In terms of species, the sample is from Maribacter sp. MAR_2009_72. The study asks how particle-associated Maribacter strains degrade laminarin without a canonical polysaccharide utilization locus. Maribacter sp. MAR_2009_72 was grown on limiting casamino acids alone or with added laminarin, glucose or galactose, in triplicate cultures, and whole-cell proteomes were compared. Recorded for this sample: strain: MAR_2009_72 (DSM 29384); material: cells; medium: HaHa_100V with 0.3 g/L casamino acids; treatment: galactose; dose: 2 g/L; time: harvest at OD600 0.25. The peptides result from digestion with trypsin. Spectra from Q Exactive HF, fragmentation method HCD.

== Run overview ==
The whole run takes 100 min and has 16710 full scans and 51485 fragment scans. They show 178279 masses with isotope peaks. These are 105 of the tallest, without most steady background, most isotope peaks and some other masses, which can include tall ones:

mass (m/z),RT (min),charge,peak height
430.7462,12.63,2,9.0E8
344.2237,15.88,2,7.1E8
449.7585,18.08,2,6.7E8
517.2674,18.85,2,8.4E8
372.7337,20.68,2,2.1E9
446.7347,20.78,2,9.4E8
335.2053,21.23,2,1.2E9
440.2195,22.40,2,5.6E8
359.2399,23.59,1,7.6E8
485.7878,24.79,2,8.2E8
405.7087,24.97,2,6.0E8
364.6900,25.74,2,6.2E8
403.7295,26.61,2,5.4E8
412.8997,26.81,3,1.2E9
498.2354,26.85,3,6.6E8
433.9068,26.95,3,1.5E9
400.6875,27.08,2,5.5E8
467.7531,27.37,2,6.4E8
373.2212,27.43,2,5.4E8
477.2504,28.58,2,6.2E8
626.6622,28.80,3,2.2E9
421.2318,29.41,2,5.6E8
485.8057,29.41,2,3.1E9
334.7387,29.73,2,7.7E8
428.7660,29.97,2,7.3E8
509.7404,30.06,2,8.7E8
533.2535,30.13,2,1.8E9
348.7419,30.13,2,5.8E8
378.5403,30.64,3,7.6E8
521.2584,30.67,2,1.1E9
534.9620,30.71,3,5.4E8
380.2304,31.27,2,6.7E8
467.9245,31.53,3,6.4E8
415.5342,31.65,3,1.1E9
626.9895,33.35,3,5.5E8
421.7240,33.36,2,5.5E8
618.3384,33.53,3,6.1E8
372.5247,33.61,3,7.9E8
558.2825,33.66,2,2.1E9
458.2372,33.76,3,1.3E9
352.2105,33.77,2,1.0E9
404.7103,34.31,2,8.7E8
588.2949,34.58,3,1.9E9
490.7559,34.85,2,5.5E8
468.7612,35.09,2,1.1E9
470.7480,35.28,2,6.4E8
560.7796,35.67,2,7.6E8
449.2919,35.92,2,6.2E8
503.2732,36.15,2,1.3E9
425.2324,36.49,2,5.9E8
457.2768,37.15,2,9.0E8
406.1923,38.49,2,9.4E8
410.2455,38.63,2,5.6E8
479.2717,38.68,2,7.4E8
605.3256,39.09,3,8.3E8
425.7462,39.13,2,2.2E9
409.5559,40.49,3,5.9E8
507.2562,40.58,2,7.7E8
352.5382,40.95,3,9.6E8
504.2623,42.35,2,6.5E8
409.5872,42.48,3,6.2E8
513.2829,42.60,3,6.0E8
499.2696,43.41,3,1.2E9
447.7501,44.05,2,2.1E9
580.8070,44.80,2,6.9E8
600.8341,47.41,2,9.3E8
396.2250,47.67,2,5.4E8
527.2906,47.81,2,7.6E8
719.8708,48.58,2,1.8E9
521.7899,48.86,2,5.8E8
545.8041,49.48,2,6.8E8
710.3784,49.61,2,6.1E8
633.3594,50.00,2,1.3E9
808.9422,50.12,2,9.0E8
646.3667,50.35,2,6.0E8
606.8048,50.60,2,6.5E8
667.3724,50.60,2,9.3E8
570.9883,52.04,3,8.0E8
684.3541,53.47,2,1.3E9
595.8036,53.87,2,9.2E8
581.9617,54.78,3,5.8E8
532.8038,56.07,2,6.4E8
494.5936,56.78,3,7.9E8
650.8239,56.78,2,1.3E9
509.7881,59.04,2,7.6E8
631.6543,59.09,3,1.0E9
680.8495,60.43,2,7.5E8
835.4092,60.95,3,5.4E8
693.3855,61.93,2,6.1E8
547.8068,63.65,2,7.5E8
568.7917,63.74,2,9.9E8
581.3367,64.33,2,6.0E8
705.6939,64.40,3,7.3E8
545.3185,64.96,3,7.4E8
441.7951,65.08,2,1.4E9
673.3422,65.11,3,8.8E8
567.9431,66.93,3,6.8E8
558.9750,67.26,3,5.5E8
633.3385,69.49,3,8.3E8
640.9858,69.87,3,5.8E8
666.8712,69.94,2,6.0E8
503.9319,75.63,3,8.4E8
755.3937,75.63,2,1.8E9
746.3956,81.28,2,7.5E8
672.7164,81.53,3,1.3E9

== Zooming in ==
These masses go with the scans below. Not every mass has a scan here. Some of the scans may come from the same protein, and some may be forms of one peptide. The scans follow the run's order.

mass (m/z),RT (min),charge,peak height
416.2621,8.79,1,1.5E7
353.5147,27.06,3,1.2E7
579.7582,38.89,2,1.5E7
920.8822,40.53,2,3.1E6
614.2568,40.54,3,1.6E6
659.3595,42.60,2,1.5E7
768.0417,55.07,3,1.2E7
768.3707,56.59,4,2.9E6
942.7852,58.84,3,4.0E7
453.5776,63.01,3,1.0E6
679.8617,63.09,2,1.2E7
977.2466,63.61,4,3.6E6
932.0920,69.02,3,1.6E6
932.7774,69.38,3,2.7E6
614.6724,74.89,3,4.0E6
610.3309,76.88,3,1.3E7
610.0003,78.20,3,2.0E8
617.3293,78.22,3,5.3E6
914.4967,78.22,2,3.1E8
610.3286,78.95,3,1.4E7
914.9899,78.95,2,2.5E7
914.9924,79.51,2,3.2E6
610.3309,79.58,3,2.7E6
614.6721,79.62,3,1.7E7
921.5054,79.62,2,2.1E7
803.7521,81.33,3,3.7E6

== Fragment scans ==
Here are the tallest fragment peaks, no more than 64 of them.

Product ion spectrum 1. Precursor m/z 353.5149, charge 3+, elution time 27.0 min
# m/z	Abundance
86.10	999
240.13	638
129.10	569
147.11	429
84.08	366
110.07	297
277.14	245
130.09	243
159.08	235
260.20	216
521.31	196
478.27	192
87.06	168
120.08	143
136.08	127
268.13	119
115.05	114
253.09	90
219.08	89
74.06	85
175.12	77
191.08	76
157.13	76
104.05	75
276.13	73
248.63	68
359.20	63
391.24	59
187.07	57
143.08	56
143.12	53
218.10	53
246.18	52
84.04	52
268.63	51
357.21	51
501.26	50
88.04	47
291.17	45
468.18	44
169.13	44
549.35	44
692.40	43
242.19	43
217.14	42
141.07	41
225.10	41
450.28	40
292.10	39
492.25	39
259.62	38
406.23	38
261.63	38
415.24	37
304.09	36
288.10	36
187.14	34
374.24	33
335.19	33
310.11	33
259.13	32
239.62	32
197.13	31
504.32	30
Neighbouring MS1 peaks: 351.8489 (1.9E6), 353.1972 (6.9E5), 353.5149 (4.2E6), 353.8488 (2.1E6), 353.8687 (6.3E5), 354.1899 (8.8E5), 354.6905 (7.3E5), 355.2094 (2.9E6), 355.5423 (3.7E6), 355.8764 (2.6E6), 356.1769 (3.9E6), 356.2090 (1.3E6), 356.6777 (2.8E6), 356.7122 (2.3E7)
Possible identities:
1) GGDHTISMLK (very strong)
Ions assigned: 74.06 y1++, 84.08 immonium K-NH3, 86.10 immonium L/I, 87.06 a2, 88.04 immonium D, 104.05 immonium M, 110.07 immonium H, 115.05 b2, 129.10 y1-H2O, 130.09 y1-NH3, 147.11 y1, 191.08 SM-CO internal, 219.08 SM internal, 225.10 DH-CO internal, 242.19 y2-H2O, 253.09 DH internal, 260.20 y2, 310.11 GDH internal, 391.24 y3, 406.23 y7-H2O++, 415.24 y7++, 468.18 b5, 478.27 y4, 492.25 y9-H2O++, 501.26 y9++, 692.40 y6

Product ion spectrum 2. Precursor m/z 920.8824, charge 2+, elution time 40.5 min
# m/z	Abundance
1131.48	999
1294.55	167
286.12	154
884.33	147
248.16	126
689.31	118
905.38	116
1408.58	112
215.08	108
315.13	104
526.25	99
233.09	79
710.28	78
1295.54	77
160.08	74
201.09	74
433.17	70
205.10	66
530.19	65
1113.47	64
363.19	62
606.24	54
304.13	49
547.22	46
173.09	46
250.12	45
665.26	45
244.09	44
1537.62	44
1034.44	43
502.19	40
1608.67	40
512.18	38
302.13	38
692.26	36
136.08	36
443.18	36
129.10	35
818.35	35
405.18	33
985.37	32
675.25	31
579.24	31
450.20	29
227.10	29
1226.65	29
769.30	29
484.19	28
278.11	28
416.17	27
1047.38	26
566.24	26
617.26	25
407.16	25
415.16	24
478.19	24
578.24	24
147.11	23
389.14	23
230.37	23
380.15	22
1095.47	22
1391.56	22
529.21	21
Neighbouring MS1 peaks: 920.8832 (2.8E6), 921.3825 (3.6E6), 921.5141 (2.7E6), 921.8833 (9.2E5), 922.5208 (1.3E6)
Possible identities:
1) MTAENYPESEYYDTK (very strong)
Ions assigned: 129.10 y1-H2O, 136.08 immonium Y, 147.11 y1, 173.09 TA internal, 201.09 AE internal, 205.10 a2, 215.08 b2-H2O, 227.10 PE internal, 233.09 b2, 244.09 EN internal, 248.16 y2, 250.12 NY-CO internal, 278.11 NY internal, 286.12 b3-H2O, 302.13 TAE internal, 304.13 b3, 315.13 AEN internal, 363.19 y3, 380.15 SEY internal, 389.14 ENY-H2O internal, 405.18 a4, 407.16 ENY internal, 415.16 b4-H2O, 416.17 TAEN internal, 433.17 b4, 443.18 PESE internal, 478.19 AENY internal, 526.25 y4, 529.21 b5-H2O, 530.19 b5-NH3, 547.22 b5, 566.24 y9++, 606.24 PESEY internal, 689.31 y5, 692.26 b6-H2O, 710.28 b6, 769.30 PESEYY internal, 818.35 y6, 905.38 y7, 1034.44 y8, 1113.47 y9-H2O, 1131.48 y9, 1294.55 y10, 1391.56 y11-NH3, 1408.58 y11, 1537.62 y12, 1608.67 y13

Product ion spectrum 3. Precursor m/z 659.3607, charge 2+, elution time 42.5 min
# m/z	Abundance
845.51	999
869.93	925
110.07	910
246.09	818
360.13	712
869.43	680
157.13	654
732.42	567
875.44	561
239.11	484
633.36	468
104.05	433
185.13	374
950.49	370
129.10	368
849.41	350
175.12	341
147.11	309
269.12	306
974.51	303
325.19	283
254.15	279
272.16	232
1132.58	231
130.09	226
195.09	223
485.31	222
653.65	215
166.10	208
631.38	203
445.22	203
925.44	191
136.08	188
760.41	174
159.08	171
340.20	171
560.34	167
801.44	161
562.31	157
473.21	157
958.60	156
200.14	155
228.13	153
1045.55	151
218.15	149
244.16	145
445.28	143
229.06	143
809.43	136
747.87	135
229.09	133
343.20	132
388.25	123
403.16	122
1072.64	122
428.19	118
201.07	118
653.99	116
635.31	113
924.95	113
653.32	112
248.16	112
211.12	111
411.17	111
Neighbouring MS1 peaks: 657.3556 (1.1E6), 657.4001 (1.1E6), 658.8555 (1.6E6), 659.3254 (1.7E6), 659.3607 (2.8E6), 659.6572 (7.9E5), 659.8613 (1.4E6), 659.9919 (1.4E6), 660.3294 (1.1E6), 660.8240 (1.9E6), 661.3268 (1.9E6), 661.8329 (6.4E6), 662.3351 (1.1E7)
Possible identities:
1) MNNILVATNVTK (very strong)
Ions assigned: 104.05 immonium M, 129.10 y1-H2O, 130.09 y1-NH3, 147.11 y1, 229.06 b2-NH3, 246.09 b2, 248.16 y2, 360.13 b3, 445.22 a4, 473.21 b4, 562.31 y5, 633.36 y6, 732.42 y7, 845.51 y8, 1072.64 y10
Probable second peptide in the scan: ALSAVDEAATAVAK (2+), giving 185.13 b2, 218.15 y2, 272.16 b3, 343.20 b4, 388.25 y4, 560.34 y6, 631.38 y7, 875.44 y9, 974.51 y10, 1045.55 y11, 1132.58 y12

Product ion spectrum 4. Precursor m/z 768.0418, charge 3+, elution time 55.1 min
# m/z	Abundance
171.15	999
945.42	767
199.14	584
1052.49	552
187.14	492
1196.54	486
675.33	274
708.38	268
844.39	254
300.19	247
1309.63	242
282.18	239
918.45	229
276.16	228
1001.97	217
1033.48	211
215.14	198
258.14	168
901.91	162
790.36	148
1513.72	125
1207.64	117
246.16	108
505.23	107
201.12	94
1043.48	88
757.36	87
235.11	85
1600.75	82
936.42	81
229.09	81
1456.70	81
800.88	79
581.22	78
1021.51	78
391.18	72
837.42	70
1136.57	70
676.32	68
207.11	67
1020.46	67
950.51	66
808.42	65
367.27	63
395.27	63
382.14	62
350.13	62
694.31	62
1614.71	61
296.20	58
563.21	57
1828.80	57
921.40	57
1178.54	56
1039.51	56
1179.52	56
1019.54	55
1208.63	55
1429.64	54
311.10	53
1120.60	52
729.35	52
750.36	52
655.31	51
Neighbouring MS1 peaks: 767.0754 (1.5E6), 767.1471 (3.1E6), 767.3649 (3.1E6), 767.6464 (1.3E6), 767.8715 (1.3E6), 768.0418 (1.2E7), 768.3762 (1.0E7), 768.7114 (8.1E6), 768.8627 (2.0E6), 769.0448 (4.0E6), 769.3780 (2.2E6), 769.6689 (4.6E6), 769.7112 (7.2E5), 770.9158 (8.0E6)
Possible identities:
1) VVTLSDSSGFIYDKDGLNDEK (very strong)
Ions assigned: 171.15 a2, 187.14 TL-CO internal, 199.14 b2, 201.12 VT internal, 215.14 TL internal, 258.14 y2-H2O, 276.16 y2, 282.18 b3-H2O, 300.19 b3, 391.18 y3, 395.27 b4-H2O, 505.23 y4, 655.31 y11++, 675.33 y6, 757.36 y13++, 790.36 y7, 800.88 y14++, 844.39 y15++, 901.91 y16++, 918.45 y8, 936.42 y17-H2O++, 945.42 y17++, 1001.97 y18++, 1033.48 y9, 1043.48 y19-H2O++, 1052.49 y19++, 1178.54 y10-H2O, 1179.52 y10-NH3, 1196.54 y10, 1309.63 y11, 1456.70 y12, 1513.72 y13, 1600.75 y14

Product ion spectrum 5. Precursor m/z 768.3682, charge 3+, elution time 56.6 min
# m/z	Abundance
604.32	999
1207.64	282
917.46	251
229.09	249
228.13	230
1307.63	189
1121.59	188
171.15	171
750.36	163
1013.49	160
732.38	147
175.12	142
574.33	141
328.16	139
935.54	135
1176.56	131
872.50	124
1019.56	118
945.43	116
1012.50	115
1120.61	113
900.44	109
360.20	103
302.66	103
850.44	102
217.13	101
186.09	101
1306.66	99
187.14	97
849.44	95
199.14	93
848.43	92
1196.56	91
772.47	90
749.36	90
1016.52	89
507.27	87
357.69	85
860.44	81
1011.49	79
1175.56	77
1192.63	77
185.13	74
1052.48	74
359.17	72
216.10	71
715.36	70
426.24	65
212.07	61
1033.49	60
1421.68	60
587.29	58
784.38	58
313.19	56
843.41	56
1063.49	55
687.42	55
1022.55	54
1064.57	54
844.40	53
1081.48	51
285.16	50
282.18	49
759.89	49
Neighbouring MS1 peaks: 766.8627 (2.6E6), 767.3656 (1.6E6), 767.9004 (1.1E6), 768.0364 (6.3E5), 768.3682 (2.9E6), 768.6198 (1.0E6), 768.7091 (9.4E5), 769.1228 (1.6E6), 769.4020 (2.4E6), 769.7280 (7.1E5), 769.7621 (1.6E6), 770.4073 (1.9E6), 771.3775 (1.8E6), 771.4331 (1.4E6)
Possible identities:
1) VVTLSDSSGFIYDKDGLNDEK via the M+1 peak (moderate)
Ions assigned: 171.15 a2, 199.14 b2, 282.18 b3-H2O, 844.40 y15++, 900.44 y8-H2O, 945.43 y17++, 1033.49 y9, 1052.48 y19++, 1196.56 y10

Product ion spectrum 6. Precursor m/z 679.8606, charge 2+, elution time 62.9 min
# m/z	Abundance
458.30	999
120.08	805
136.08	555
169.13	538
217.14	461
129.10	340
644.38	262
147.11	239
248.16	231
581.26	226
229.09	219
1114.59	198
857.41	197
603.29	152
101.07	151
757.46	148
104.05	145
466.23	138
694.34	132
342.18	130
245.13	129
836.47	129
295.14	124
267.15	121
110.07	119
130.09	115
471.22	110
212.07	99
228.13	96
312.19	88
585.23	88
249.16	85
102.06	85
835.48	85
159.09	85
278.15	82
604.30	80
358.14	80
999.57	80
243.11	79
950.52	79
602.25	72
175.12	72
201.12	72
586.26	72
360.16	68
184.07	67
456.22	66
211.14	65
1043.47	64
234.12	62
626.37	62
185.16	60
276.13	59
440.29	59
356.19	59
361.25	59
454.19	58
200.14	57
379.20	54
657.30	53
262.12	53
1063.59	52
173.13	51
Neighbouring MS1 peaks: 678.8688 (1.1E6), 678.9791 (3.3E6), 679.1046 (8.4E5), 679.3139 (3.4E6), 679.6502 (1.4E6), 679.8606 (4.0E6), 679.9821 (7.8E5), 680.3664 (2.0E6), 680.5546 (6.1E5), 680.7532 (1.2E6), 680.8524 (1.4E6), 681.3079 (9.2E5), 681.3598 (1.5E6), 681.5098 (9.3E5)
Possible identities:
1) LMDNQLWPLTK (very strong)
Ions assigned: 101.07 immonium Q, 104.05 immonium M, 129.10 y1-H2O, 130.09 y1-NH3, 147.11 y1, 159.09 immonium W, 217.14 a2, 245.13 b2, 248.16 y2, 312.19 PLT internal, 356.19 NQL internal, 358.14 DNQ internal, 360.16 b3, 361.25 y3, 440.29 y4-H2O, 458.30 y4, 471.22 DNQL internal, 585.23 b5-NH3, 602.25 b5, 626.37 y5-H2O, 644.38 y5, 757.46 y6, 999.57 y8, 1114.59 y9
Probable second peptide in the scan: NNLNFFQNGEYIDSTMK (3+), giving 229.09 b2, 278.15 y2, 342.18 b3, 379.20 y3, 456.22 b4, 466.23 y4, 581.26 y5, 603.29 b5, 694.34 y6, 857.41 y7, 1043.47 y9

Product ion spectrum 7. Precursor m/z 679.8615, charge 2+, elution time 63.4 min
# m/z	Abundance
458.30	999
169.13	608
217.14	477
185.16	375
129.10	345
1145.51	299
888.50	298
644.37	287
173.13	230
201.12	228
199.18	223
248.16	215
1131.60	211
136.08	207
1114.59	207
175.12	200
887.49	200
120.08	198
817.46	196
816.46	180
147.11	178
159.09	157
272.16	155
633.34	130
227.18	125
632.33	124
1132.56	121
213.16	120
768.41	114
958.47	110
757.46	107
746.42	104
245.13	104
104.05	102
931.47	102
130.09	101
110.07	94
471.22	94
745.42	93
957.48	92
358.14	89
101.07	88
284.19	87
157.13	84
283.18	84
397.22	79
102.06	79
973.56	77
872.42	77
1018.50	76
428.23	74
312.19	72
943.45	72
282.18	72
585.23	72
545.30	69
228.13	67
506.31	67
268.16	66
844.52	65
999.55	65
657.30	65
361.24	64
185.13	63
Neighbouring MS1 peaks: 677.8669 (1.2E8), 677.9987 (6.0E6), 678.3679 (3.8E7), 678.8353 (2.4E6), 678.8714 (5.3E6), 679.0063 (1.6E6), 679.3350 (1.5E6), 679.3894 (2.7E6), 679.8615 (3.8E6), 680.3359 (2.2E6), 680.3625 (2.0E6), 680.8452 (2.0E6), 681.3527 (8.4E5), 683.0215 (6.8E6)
Same precursor as scan 6. Recurring here: scan 6's y1, y2, y3, y4, y5, y6, y8 and y9.
Possible identities:
1) LMDNQLWPLTK (very strong)
Ions assigned: 101.07 immonium Q, 104.05 immonium M, 129.10 y1-H2O, 130.09 y1-NH3, 147.11 y1, 159.09 immonium W, 217.14 a2, 245.13 b2, 248.16 y2, 312.19 PLT internal, 358.14 DNQ internal, 361.24 y3, 428.23 QLW internal, 458.30 y4, 471.22 DNQL internal, 585.23 b5-NH3, 644.37 y5, 757.46 y6, 999.55 y8, 1114.59 y9
Probable second peptide in the scan: INNSYFDAFIR (2+), giving 175.12 y1, 228.13 b2, 506.31 y4, 768.41 y6, 931.47 y7, 1018.50 y8

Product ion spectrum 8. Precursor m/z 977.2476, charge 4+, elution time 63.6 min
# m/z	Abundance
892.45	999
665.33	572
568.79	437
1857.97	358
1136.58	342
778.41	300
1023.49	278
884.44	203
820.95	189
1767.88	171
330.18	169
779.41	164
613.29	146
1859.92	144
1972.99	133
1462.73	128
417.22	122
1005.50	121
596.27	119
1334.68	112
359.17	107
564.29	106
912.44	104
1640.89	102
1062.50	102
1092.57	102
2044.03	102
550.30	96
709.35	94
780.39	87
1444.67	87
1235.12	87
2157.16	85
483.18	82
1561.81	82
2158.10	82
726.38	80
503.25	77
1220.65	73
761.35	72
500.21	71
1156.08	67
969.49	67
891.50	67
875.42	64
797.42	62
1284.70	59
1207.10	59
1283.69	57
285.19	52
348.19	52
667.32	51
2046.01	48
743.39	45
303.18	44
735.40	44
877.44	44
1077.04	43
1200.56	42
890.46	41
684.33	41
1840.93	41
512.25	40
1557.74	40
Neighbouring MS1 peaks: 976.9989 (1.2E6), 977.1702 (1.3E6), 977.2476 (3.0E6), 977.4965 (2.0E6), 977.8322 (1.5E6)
Possible identities: unknown

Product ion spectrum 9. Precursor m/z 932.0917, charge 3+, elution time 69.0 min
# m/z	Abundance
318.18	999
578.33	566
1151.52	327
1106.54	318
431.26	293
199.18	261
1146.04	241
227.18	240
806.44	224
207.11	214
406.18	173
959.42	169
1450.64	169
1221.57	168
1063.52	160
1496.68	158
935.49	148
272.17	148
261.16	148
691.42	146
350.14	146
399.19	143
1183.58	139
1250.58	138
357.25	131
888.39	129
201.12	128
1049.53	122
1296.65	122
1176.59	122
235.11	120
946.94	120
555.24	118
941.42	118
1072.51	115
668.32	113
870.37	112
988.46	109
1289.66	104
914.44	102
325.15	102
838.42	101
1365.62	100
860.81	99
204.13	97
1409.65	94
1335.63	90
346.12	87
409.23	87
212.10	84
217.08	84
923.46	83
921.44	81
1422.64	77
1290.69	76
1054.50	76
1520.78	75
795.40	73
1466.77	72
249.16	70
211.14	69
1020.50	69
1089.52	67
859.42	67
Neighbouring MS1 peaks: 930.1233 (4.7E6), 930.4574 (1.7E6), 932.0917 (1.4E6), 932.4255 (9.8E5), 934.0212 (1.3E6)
Possible identities:
1) SLSEEGPGMAIGDVDNDGNEDIFIGGGK via the M+1 peak (very strong)
Ions assigned: 201.12 b2, 204.13 y2, 212.10 GPG internal, 217.08 SE internal, 261.16 y3, 318.18 y4, 346.12 SEE internal, 399.19 b4-H2O, 431.26 y5, 578.33 y6, 668.32 y13++, 691.42 y7, 806.44 y8, 870.37 b9-H2O, 888.39 b9, 935.49 y9, 941.42 b10-H2O, 959.42 b10, 1049.53 y10, 1054.50 b11-H2O, 1072.51 b11, 1089.52 y11-NH3, 1106.54 y11, 1221.57 y12, 1335.63 y13, 1450.64 y14

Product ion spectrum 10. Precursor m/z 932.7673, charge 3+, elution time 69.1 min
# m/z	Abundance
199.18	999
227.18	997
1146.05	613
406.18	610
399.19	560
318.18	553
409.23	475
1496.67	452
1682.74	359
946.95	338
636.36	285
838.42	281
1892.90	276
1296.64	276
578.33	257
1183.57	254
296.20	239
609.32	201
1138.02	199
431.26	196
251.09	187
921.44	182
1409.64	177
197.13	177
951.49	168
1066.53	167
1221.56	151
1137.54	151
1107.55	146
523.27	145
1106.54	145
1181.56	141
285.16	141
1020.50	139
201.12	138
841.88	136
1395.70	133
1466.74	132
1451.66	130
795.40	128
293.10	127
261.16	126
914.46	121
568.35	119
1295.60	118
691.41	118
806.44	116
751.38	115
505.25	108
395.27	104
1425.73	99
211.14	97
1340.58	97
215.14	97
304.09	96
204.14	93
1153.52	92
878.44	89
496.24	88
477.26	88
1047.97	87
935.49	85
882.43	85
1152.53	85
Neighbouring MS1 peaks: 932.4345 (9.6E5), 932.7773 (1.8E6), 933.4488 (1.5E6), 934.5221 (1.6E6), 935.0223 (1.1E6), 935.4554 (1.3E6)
Possible identities:
1) SLSEEGPGMAIGDVDNDGNEDIFIGGGK via the M+3 peak (moderate)
2) SLSEEGPGMAIGDVDN[Deamidated]DGNEDIFIGGGK via the M+2 peak (very weak)
The 1 Da shift has two readings: isotope or deamidation.
Ions assigned (first sequence): 201.12 b2, 204.14 y2, 261.16 y3, 318.18 y4, 399.19 b4-H2O, 431.26 y5, 578.33 y6, 691.41 y7, 806.44 y8, 935.49 y9, 1106.54 y11, 1107.55 y11 isotope, 1221.56 y12

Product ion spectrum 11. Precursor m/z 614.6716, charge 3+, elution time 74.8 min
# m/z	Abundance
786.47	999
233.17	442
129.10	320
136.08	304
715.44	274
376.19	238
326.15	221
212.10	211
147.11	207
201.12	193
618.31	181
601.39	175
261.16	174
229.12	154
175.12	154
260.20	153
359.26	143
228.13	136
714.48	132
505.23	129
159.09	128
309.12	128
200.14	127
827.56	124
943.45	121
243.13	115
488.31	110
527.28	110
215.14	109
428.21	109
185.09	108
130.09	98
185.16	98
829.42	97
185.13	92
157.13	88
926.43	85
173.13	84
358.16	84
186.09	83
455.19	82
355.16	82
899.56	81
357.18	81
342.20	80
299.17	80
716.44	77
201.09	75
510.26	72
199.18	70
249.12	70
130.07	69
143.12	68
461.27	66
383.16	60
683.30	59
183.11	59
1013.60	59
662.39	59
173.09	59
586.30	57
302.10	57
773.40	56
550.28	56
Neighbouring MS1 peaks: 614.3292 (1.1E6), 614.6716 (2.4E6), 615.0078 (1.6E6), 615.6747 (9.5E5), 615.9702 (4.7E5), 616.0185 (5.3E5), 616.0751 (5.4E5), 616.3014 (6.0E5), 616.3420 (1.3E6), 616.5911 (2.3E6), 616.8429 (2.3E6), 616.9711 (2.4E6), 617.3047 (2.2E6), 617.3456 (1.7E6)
Possible identities: not identified

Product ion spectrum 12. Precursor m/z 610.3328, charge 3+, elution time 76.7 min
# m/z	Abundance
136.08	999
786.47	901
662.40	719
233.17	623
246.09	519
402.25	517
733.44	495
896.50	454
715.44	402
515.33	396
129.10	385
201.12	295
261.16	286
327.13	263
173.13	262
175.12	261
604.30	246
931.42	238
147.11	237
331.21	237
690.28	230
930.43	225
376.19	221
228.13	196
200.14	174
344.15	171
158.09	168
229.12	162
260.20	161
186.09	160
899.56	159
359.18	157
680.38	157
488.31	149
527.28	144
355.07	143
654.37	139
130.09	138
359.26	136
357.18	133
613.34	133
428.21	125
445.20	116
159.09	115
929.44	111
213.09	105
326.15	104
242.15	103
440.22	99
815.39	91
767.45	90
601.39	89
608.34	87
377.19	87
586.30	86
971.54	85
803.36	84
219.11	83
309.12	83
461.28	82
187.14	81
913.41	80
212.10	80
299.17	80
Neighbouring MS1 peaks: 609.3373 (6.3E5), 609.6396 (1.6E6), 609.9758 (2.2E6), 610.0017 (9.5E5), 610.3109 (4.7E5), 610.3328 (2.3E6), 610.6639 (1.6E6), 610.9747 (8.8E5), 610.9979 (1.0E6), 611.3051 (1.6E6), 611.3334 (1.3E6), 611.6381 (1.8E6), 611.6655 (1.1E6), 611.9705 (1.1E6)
Possible identities:
1) FLDIDPNNIANIEVLK via the M+1 peak (weak)
2) FLDIDPNN[Deamidated]IANIEVLK (very weak)
3) FLDIDPN[Deamidated]NIANIEVLK (very weak)
The 1 Da shift has two readings: isotope or deamidation.
Ions assigned (first sequence): 129.10 y1-H2O, 130.09 y1-NH3, 147.11 y1, 233.17 a2, 260.20 y2, 261.16 b2, 299.17 NIA internal, 326.15 PNN internal, 327.13 DPN internal, 344.15 DID internal, 357.18 NIE internal, 359.26 y3, 376.19 b3, 428.21 ANIE internal, 440.22 IDPN internal, 488.31 y4, 601.39 y5, 604.30 b5, 715.44 y6, 786.47 y7, 815.39 b7, 899.56 y8, 929.44 b8

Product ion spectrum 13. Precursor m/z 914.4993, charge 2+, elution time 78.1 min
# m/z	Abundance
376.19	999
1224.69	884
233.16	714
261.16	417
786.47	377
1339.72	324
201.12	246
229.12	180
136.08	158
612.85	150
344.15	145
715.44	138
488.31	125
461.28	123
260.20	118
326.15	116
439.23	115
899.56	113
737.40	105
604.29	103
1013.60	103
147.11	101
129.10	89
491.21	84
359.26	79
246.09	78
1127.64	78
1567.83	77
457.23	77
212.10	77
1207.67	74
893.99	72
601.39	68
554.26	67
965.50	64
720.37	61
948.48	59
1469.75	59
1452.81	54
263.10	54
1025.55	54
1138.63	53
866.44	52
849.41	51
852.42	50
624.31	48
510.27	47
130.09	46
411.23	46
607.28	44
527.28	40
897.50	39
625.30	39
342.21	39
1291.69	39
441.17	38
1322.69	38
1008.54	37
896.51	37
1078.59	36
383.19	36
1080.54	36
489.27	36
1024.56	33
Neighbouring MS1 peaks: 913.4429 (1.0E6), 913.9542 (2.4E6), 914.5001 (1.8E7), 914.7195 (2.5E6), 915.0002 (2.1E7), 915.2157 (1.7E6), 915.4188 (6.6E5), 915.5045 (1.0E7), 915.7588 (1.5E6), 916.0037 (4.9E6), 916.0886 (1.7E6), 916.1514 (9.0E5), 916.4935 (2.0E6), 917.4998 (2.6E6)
Possible identities:
1) FLDIDPNNIANIEVLK (very strong)
Ions assigned: 129.10 y1-H2O, 130.09 y1-NH3, 147.11 y1, 201.12 LD-CO internal, 212.10 PN internal, 229.12 LD internal, 233.16 a2, 260.20 y2, 261.16 b2, 326.15 PNN internal, 344.15 DID internal, 359.26 y3, 376.19 b3, 439.23 PNNI internal, 457.23 LDID internal, 461.28 a4, 488.31 y4, 489.27 b4, 510.27 PNNIA internal, 601.39 y5, 604.29 b5, 612.85 y11++, 624.31 PNNIAN internal, 715.44 y6, 786.47 y7, 899.56 y8, 1013.60 y9, 1127.64 y10, 1207.67 y11-NH3, 1224.69 y11, 1339.72 y12, 1452.81 y13, 1567.83 y14

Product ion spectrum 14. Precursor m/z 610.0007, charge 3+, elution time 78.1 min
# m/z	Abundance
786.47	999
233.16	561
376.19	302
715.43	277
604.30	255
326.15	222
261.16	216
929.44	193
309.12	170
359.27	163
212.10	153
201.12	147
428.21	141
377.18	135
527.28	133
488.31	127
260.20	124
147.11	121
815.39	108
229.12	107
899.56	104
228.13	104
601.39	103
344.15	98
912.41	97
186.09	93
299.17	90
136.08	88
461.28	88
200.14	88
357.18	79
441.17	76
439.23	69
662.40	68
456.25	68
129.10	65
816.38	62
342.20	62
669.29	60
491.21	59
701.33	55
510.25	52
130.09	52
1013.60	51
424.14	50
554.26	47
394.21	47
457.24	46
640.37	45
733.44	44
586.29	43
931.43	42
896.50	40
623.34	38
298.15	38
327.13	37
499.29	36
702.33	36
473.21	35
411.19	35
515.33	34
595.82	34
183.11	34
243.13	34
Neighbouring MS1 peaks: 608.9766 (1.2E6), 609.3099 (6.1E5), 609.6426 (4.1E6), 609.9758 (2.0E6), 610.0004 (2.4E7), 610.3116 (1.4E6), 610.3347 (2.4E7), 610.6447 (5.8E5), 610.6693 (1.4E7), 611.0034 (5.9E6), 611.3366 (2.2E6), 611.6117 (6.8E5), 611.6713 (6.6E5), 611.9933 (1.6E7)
Same neutral mass as scan 13, at another charge and at about the same time. Shared peaks include scan 13's y2, y3, y4, y5, y6, y7, y8 and y9.
Possible identities:
1) FLDIDPNNIANIEVLK (very strong)
Ions assigned: 129.10 y1-H2O, 130.09 y1-NH3, 147.11 y1, 186.09 AN internal, 200.14 NI-CO internal, 201.12 LD-CO internal, 212.10 PN internal, 228.13 NI internal, 229.12 LD internal, 233.16 a2, 243.13 IE internal, 260.20 y2, 261.16 b2, 299.17 NIA internal, 326.15 PNN internal, 342.20 LDI internal, 344.15 DID internal, 357.18 NIE internal, 359.27 y3, 376.19 b3, 428.21 ANIE internal, 439.23 PNNI internal, 441.17 DPNN internal, 456.25 NIEV internal, 488.31 y4, 586.29 b5-H2O, 601.39 y5, 604.30 b5, 715.43 y6, 786.47 y7, 815.39 b7, 899.56 y8, 912.41 b8-NH3, 929.44 b8, 1013.60 y9

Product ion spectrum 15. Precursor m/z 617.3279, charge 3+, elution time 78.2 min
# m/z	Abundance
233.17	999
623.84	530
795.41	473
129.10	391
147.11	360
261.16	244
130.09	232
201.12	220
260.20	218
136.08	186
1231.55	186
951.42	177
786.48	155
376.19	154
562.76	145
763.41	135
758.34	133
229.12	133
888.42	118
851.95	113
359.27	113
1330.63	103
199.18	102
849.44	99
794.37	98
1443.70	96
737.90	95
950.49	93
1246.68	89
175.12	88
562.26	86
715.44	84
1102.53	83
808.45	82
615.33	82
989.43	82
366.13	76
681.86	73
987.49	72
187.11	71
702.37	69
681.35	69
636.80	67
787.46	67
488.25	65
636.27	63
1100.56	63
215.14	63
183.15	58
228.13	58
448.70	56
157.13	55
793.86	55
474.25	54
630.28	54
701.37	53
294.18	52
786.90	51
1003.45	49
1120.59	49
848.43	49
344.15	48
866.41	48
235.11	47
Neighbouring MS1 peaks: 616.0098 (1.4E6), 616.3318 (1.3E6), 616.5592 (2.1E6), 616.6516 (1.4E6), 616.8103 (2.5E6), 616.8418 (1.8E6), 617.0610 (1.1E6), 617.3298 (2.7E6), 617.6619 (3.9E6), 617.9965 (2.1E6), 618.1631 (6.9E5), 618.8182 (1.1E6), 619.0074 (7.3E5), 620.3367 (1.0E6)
Possible identities: no reliable match

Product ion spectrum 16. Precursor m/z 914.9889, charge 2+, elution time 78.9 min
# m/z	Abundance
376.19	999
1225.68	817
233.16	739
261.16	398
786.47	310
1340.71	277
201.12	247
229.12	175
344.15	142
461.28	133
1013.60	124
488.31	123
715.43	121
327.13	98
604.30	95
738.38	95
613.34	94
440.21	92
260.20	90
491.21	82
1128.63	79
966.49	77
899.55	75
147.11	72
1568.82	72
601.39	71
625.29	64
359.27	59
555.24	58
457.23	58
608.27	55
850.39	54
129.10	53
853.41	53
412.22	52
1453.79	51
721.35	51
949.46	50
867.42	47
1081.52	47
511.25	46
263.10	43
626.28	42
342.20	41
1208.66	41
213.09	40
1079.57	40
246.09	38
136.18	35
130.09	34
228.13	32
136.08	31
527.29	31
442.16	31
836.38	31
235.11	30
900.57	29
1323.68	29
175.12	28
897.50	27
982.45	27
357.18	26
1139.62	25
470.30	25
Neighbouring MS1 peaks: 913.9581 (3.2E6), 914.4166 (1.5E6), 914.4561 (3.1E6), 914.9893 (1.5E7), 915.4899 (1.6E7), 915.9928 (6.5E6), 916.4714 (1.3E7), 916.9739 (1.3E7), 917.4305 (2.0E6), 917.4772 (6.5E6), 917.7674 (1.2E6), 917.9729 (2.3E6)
Relative to scan 13, this peptide measures about 0.98 Da heavier. Recurring here: that scan's y2, y3, y4, y5, y6, y7, y8 and y9. Moved by the same mass, divided by the ion's charge: that scan's y10 to 1128.63, y11 to 1225.68, y11++ to 613.34, y12 to 1340.71, y13 to 1453.79.
Possible identities:
1) FLDIDPN[Deamidated]NIANIEVLK (strong)
Ions assigned: 129.10 y1-H2O, 130.09 y1-NH3, 147.11 y1, 201.12 LD-CO internal, 213.09 DP internal, 228.13 NI internal, 229.12 LD internal, 233.16 a2, 260.20 y2, 261.16 b2, 327.13 PN[Deamidated]N internal, 342.20 LDI internal, 344.15 DID internal, 357.18 NIE internal, 359.27 y3, 376.19 b3, 440.21 PN[Deamidated]NI internal, 442.16 DPN[Deamidated]N internal, 457.23 LDID internal, 470.30 y4-H2O, 488.31 y4, 511.25 PN[Deamidated]NIA internal, 601.39 y5, 604.30 b5, 613.34 y11++, 625.29 PN[Deamidated]NIAN internal, 715.43 y6, 786.47 y7, 899.55 y8, 1013.60 y9, 1128.63 y10, 1208.66 y11-NH3, 1225.68 y11, 1340.71 y12, 1453.79 y13, 1568.82 y14

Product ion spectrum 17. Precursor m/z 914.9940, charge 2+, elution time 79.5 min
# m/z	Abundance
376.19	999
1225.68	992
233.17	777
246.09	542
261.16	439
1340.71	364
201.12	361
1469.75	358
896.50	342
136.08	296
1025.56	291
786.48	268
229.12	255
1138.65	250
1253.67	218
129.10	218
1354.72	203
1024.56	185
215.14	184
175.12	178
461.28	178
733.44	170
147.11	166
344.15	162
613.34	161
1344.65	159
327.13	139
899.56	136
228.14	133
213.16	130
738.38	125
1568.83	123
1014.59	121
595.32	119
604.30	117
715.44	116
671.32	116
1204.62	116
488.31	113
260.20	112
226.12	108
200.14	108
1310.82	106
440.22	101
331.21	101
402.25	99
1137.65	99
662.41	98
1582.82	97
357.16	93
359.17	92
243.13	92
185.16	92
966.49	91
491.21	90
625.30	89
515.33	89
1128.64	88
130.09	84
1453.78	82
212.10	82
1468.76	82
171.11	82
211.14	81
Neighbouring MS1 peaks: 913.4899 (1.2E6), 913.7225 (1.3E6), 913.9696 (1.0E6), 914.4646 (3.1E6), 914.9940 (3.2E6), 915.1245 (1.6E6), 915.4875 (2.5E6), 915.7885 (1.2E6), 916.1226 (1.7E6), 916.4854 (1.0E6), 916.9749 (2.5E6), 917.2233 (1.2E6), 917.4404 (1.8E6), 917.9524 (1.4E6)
Same precursor as scan 16. A modification may sit on another residue here, which would move the fragments between the two sites. The peaks in common include that scan's y7, y8, y10, y11, y11++, y12, y13 and y14.
Possible identities:
1) FLDIDPNN[Deamidated]IANIEVLK (strong)
Ions assigned: 129.10 y1-H2O, 130.09 y1-NH3, 147.11 y1, 185.16 VL-CO internal, 200.14 NI-CO internal, 201.12 LD-CO internal, 212.10 PN internal, 213.16 VL internal, 215.14 IE-CO internal, 228.14 NI internal, 229.12 LD internal, 233.17 a2, 243.13 IE internal, 260.20 y2, 261.16 b2, 327.13 DPN internal, 344.15 DID internal, 376.19 b3, 440.22 IDPN internal, 488.31 y4, 604.30 b5, 613.34 y11++, 715.44 y6, 786.48 y7, 899.56 y8, 1014.59 y9, 1128.64 y10, 1225.68 y11, 1340.71 y12, 1453.78 y13, 1568.83 y14

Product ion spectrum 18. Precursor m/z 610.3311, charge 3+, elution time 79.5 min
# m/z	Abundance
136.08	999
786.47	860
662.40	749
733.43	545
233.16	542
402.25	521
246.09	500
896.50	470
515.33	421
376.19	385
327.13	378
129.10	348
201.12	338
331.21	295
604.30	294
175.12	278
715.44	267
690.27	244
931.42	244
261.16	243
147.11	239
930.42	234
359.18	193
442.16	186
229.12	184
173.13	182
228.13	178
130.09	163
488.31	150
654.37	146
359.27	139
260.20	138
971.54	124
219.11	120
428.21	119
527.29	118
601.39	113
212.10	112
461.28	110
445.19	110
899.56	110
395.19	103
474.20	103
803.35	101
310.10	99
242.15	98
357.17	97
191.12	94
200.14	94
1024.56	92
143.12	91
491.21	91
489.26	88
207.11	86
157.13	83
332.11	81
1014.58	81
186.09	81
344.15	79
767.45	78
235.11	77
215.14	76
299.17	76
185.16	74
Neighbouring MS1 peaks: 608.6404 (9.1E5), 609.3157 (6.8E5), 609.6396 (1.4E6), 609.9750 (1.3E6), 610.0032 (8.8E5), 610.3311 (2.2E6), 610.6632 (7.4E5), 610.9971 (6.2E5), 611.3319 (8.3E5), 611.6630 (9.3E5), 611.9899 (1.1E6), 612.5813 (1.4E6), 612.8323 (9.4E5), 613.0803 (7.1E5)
Same neutral mass as scan 17, at another charge and at about the same time. Recurring here: that scan's b5, y1, y2, y4, y6, y7, y8 and y9.
Possible identities:
1) FLDIDPNN[Deamidated]IANIEVLK (strong)
2) FLDIDPN[Deamidated]NIANIEVLK (very weak)
The fragments leave the site open.
Ions assigned (first sequence): 129.10 y1-H2O, 130.09 y1-NH3, 147.11 y1, 233.16 a2, 260.20 y2, 261.16 b2, 299.17 IAN internal, 327.13 DPN internal, 344.15 DID internal, 357.17 NIE internal, 359.27 y3, 376.19 b3, 428.21 ANIE internal, 442.16 DPNN[Deamidated] internal, 488.31 y4, 601.39 y5, 604.30 b5, 715.44 y6, 786.47 y7, 899.56 y8, 930.42 b8, 931.42 b8 isotope, 1014.58 y9

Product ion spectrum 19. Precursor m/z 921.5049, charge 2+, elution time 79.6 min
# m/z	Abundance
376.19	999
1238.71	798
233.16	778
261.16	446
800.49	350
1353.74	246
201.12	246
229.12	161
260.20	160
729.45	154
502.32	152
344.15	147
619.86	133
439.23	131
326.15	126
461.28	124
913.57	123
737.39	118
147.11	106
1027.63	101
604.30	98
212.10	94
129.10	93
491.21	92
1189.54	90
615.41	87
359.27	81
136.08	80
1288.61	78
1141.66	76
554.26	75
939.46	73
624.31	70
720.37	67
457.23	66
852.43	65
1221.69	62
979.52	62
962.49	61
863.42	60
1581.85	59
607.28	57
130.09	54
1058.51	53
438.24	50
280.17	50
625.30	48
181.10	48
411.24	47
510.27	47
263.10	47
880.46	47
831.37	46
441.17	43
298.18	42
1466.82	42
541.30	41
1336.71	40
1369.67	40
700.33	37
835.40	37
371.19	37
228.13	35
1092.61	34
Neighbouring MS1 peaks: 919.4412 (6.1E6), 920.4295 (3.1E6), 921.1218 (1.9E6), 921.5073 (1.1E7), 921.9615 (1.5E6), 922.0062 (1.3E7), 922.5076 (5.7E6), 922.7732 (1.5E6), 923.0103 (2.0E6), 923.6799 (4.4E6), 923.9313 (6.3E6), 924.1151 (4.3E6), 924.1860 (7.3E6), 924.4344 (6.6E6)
Relative to scan 13, this peptide measures about 14.01 Da heavier. Recurring here: scan 13's b2, b3, b5, y1, y2 and y3. Moved by the same mass: scan 13's y4 to 502.32, y5 to 615.41, y6 to 729.45, y7 to 800.49, y8 to 913.57.
Possible identities:
1) FLDIDPNNIANIE[Methyl]VLK (strong)
Ions assigned: 129.10 y1-H2O, 130.09 y1-NH3, 147.11 y1, 201.12 LD-CO internal, 212.10 PN internal, 228.13 NI internal, 229.12 LD internal, 233.16 a2, 260.20 y2, 261.16 b2, 326.15 PNN internal, 344.15 DID internal, 359.27 y3, 371.19 NIE[Methyl] internal, 376.19 b3, 439.23 PNNI internal, 457.23 LDID internal, 502.32 y4, 510.27 PNNIA internal, 604.30 b5, 615.41 y5, 619.86 y11++, 624.31 PNNIAN internal, 729.45 y6, 800.49 y7, 913.57 y8, 1141.66 y10, 1221.69 y11-NH3, 1238.71 y11, 1336.71 y12-NH3, 1353.74 y12, 1466.82 y13, 1581.85 y14

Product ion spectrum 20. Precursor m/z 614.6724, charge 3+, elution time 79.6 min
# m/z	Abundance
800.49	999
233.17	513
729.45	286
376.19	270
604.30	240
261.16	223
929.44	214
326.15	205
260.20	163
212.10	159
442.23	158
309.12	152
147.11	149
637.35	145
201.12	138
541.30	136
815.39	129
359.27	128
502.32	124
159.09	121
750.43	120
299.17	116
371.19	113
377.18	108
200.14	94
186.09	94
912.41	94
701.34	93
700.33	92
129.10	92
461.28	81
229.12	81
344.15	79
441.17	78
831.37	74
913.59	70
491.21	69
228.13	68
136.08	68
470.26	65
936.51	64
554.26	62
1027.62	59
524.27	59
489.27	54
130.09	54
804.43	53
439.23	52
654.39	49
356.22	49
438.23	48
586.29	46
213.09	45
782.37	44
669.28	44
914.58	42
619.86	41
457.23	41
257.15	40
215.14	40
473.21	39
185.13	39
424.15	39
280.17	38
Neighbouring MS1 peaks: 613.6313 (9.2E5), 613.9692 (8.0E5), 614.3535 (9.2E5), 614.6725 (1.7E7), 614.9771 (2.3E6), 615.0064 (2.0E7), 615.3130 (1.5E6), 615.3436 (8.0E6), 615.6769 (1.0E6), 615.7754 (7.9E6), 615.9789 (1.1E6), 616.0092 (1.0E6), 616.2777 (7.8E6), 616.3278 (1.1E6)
Same neutral mass as scan 19, at another charge and at about the same time. Shared peaks include scan 19's b5, y1, y2, y3, y4, y6, y7 and y11++.
Possible identities:
1) FLDIDPNNIANIE[Methyl]VLK (strong)
Ions assigned: 129.10 y1-H2O, 130.09 y1-NH3, 147.11 y1, 185.13 IA internal, 186.09 AN internal, 200.14 NI-CO internal, 201.12 LD-CO internal, 212.10 PN internal, 213.09 DP internal, 228.13 NI internal, 229.12 LD internal, 233.17 a2, 257.15 IE[Methyl] internal, 260.20 y2, 261.16 b2, 299.17 NIA internal, 326.15 PNN internal, 344.15 DID internal, 356.22 IE[Methyl]V internal, 359.27 y3, 371.19 NIE[Methyl] internal, 376.19 b3, 439.23 PNNI internal, 441.17 DPNN internal, 442.23 ANIE[Methyl] internal, 457.23 LDID internal, 461.28 a4, 470.26 NIE[Methyl]V internal, 489.27 b4, 502.32 y4, 586.29 b5-H2O, 604.30 b5, 619.86 y11++, 729.45 y6, 800.49 y7, 815.39 b7, 912.41 b8-NH3, 929.44 b8, 1027.62 y9

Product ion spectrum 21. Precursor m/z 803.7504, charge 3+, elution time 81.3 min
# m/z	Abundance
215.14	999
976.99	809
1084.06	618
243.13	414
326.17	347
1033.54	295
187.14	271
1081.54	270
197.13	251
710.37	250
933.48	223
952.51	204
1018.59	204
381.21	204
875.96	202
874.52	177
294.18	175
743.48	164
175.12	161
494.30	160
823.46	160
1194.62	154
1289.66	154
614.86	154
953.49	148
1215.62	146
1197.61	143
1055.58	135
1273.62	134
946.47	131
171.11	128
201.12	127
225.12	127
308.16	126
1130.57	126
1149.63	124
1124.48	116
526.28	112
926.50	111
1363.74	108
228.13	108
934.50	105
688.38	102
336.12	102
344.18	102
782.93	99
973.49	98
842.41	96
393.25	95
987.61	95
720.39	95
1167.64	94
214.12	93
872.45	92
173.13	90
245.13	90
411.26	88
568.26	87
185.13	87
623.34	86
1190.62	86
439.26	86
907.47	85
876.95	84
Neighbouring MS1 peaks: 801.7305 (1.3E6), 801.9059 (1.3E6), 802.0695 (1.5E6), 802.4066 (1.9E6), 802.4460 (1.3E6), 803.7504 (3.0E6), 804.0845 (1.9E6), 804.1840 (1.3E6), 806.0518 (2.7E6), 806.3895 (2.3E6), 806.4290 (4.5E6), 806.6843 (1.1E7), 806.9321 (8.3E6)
Possible identities:
1) EITISDADRTLIEELSELSFK (very strong)
Ions assigned: 173.13 IS-CO internal, 201.12 IS internal, 215.14 a2, 225.12 b2-H2O, 243.13 b2, 294.18 y2, 326.17 b3-H2O, 344.18 b3, 381.21 y3, 439.26 b4-H2O, 494.30 y4, 526.28 b5-H2O, 623.34 y5, 710.37 y6, 782.93 y13++, 823.46 y7, 875.96 y15++, 933.48 y16++, 952.51 y8, 976.99 y17++, 1033.54 y18++, 1081.54 y9, 1084.06 y19++, 1194.62 y10, 1197.61 b11-H2O, 1215.62 b11

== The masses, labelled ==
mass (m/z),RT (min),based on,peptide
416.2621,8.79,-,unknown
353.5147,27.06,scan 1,GGDHTISMLK
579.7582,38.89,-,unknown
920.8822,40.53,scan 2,MTAENYPESEYYDTK
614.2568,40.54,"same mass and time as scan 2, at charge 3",MTAENYPESEYYDTK
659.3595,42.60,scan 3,MNNILVATNVTK
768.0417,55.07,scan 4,VVTLSDSSGFIYDKDGLNDEK
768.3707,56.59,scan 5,VVTLSDSSGFIYDKDGLNDEK via the M+1 peak (uncertain)
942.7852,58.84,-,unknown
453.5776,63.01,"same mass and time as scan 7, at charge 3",LMDNQLWPLTK
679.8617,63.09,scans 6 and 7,LMDNQLWPLTK
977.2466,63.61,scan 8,unknown
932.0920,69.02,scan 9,SLSEEGPGMAIGDVDNDGNEDIFIGGGK via the M+1 peak
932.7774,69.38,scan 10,SLSEEGPGMAIGDVDNDGNEDIFIGGGK via the M+3 peak (uncertain)
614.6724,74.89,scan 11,unknown
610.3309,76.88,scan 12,FLDIDPNNIANIEVLK via the M+1 peak (uncertain)
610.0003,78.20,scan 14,FLDIDPNNIANIEVLK
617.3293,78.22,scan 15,unknown
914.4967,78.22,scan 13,FLDIDPNNIANIEVLK
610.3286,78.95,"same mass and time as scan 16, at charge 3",FLDIDPN[Deamidated]NIANIEVLK
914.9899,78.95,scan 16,FLDIDPN[Deamidated]NIANIEVLK
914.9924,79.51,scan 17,FLDIDPNN[Deamidated]IANIEVLK
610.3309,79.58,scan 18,FLDIDPNN[Deamidated]IANIEVLK (site uncertain)
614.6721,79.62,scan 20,FLDIDPNNIANIE[Methyl]VLK
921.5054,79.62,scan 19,FLDIDPNNIANIE[Methyl]VLK
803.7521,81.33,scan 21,EITISDADRTLIEELSELSFK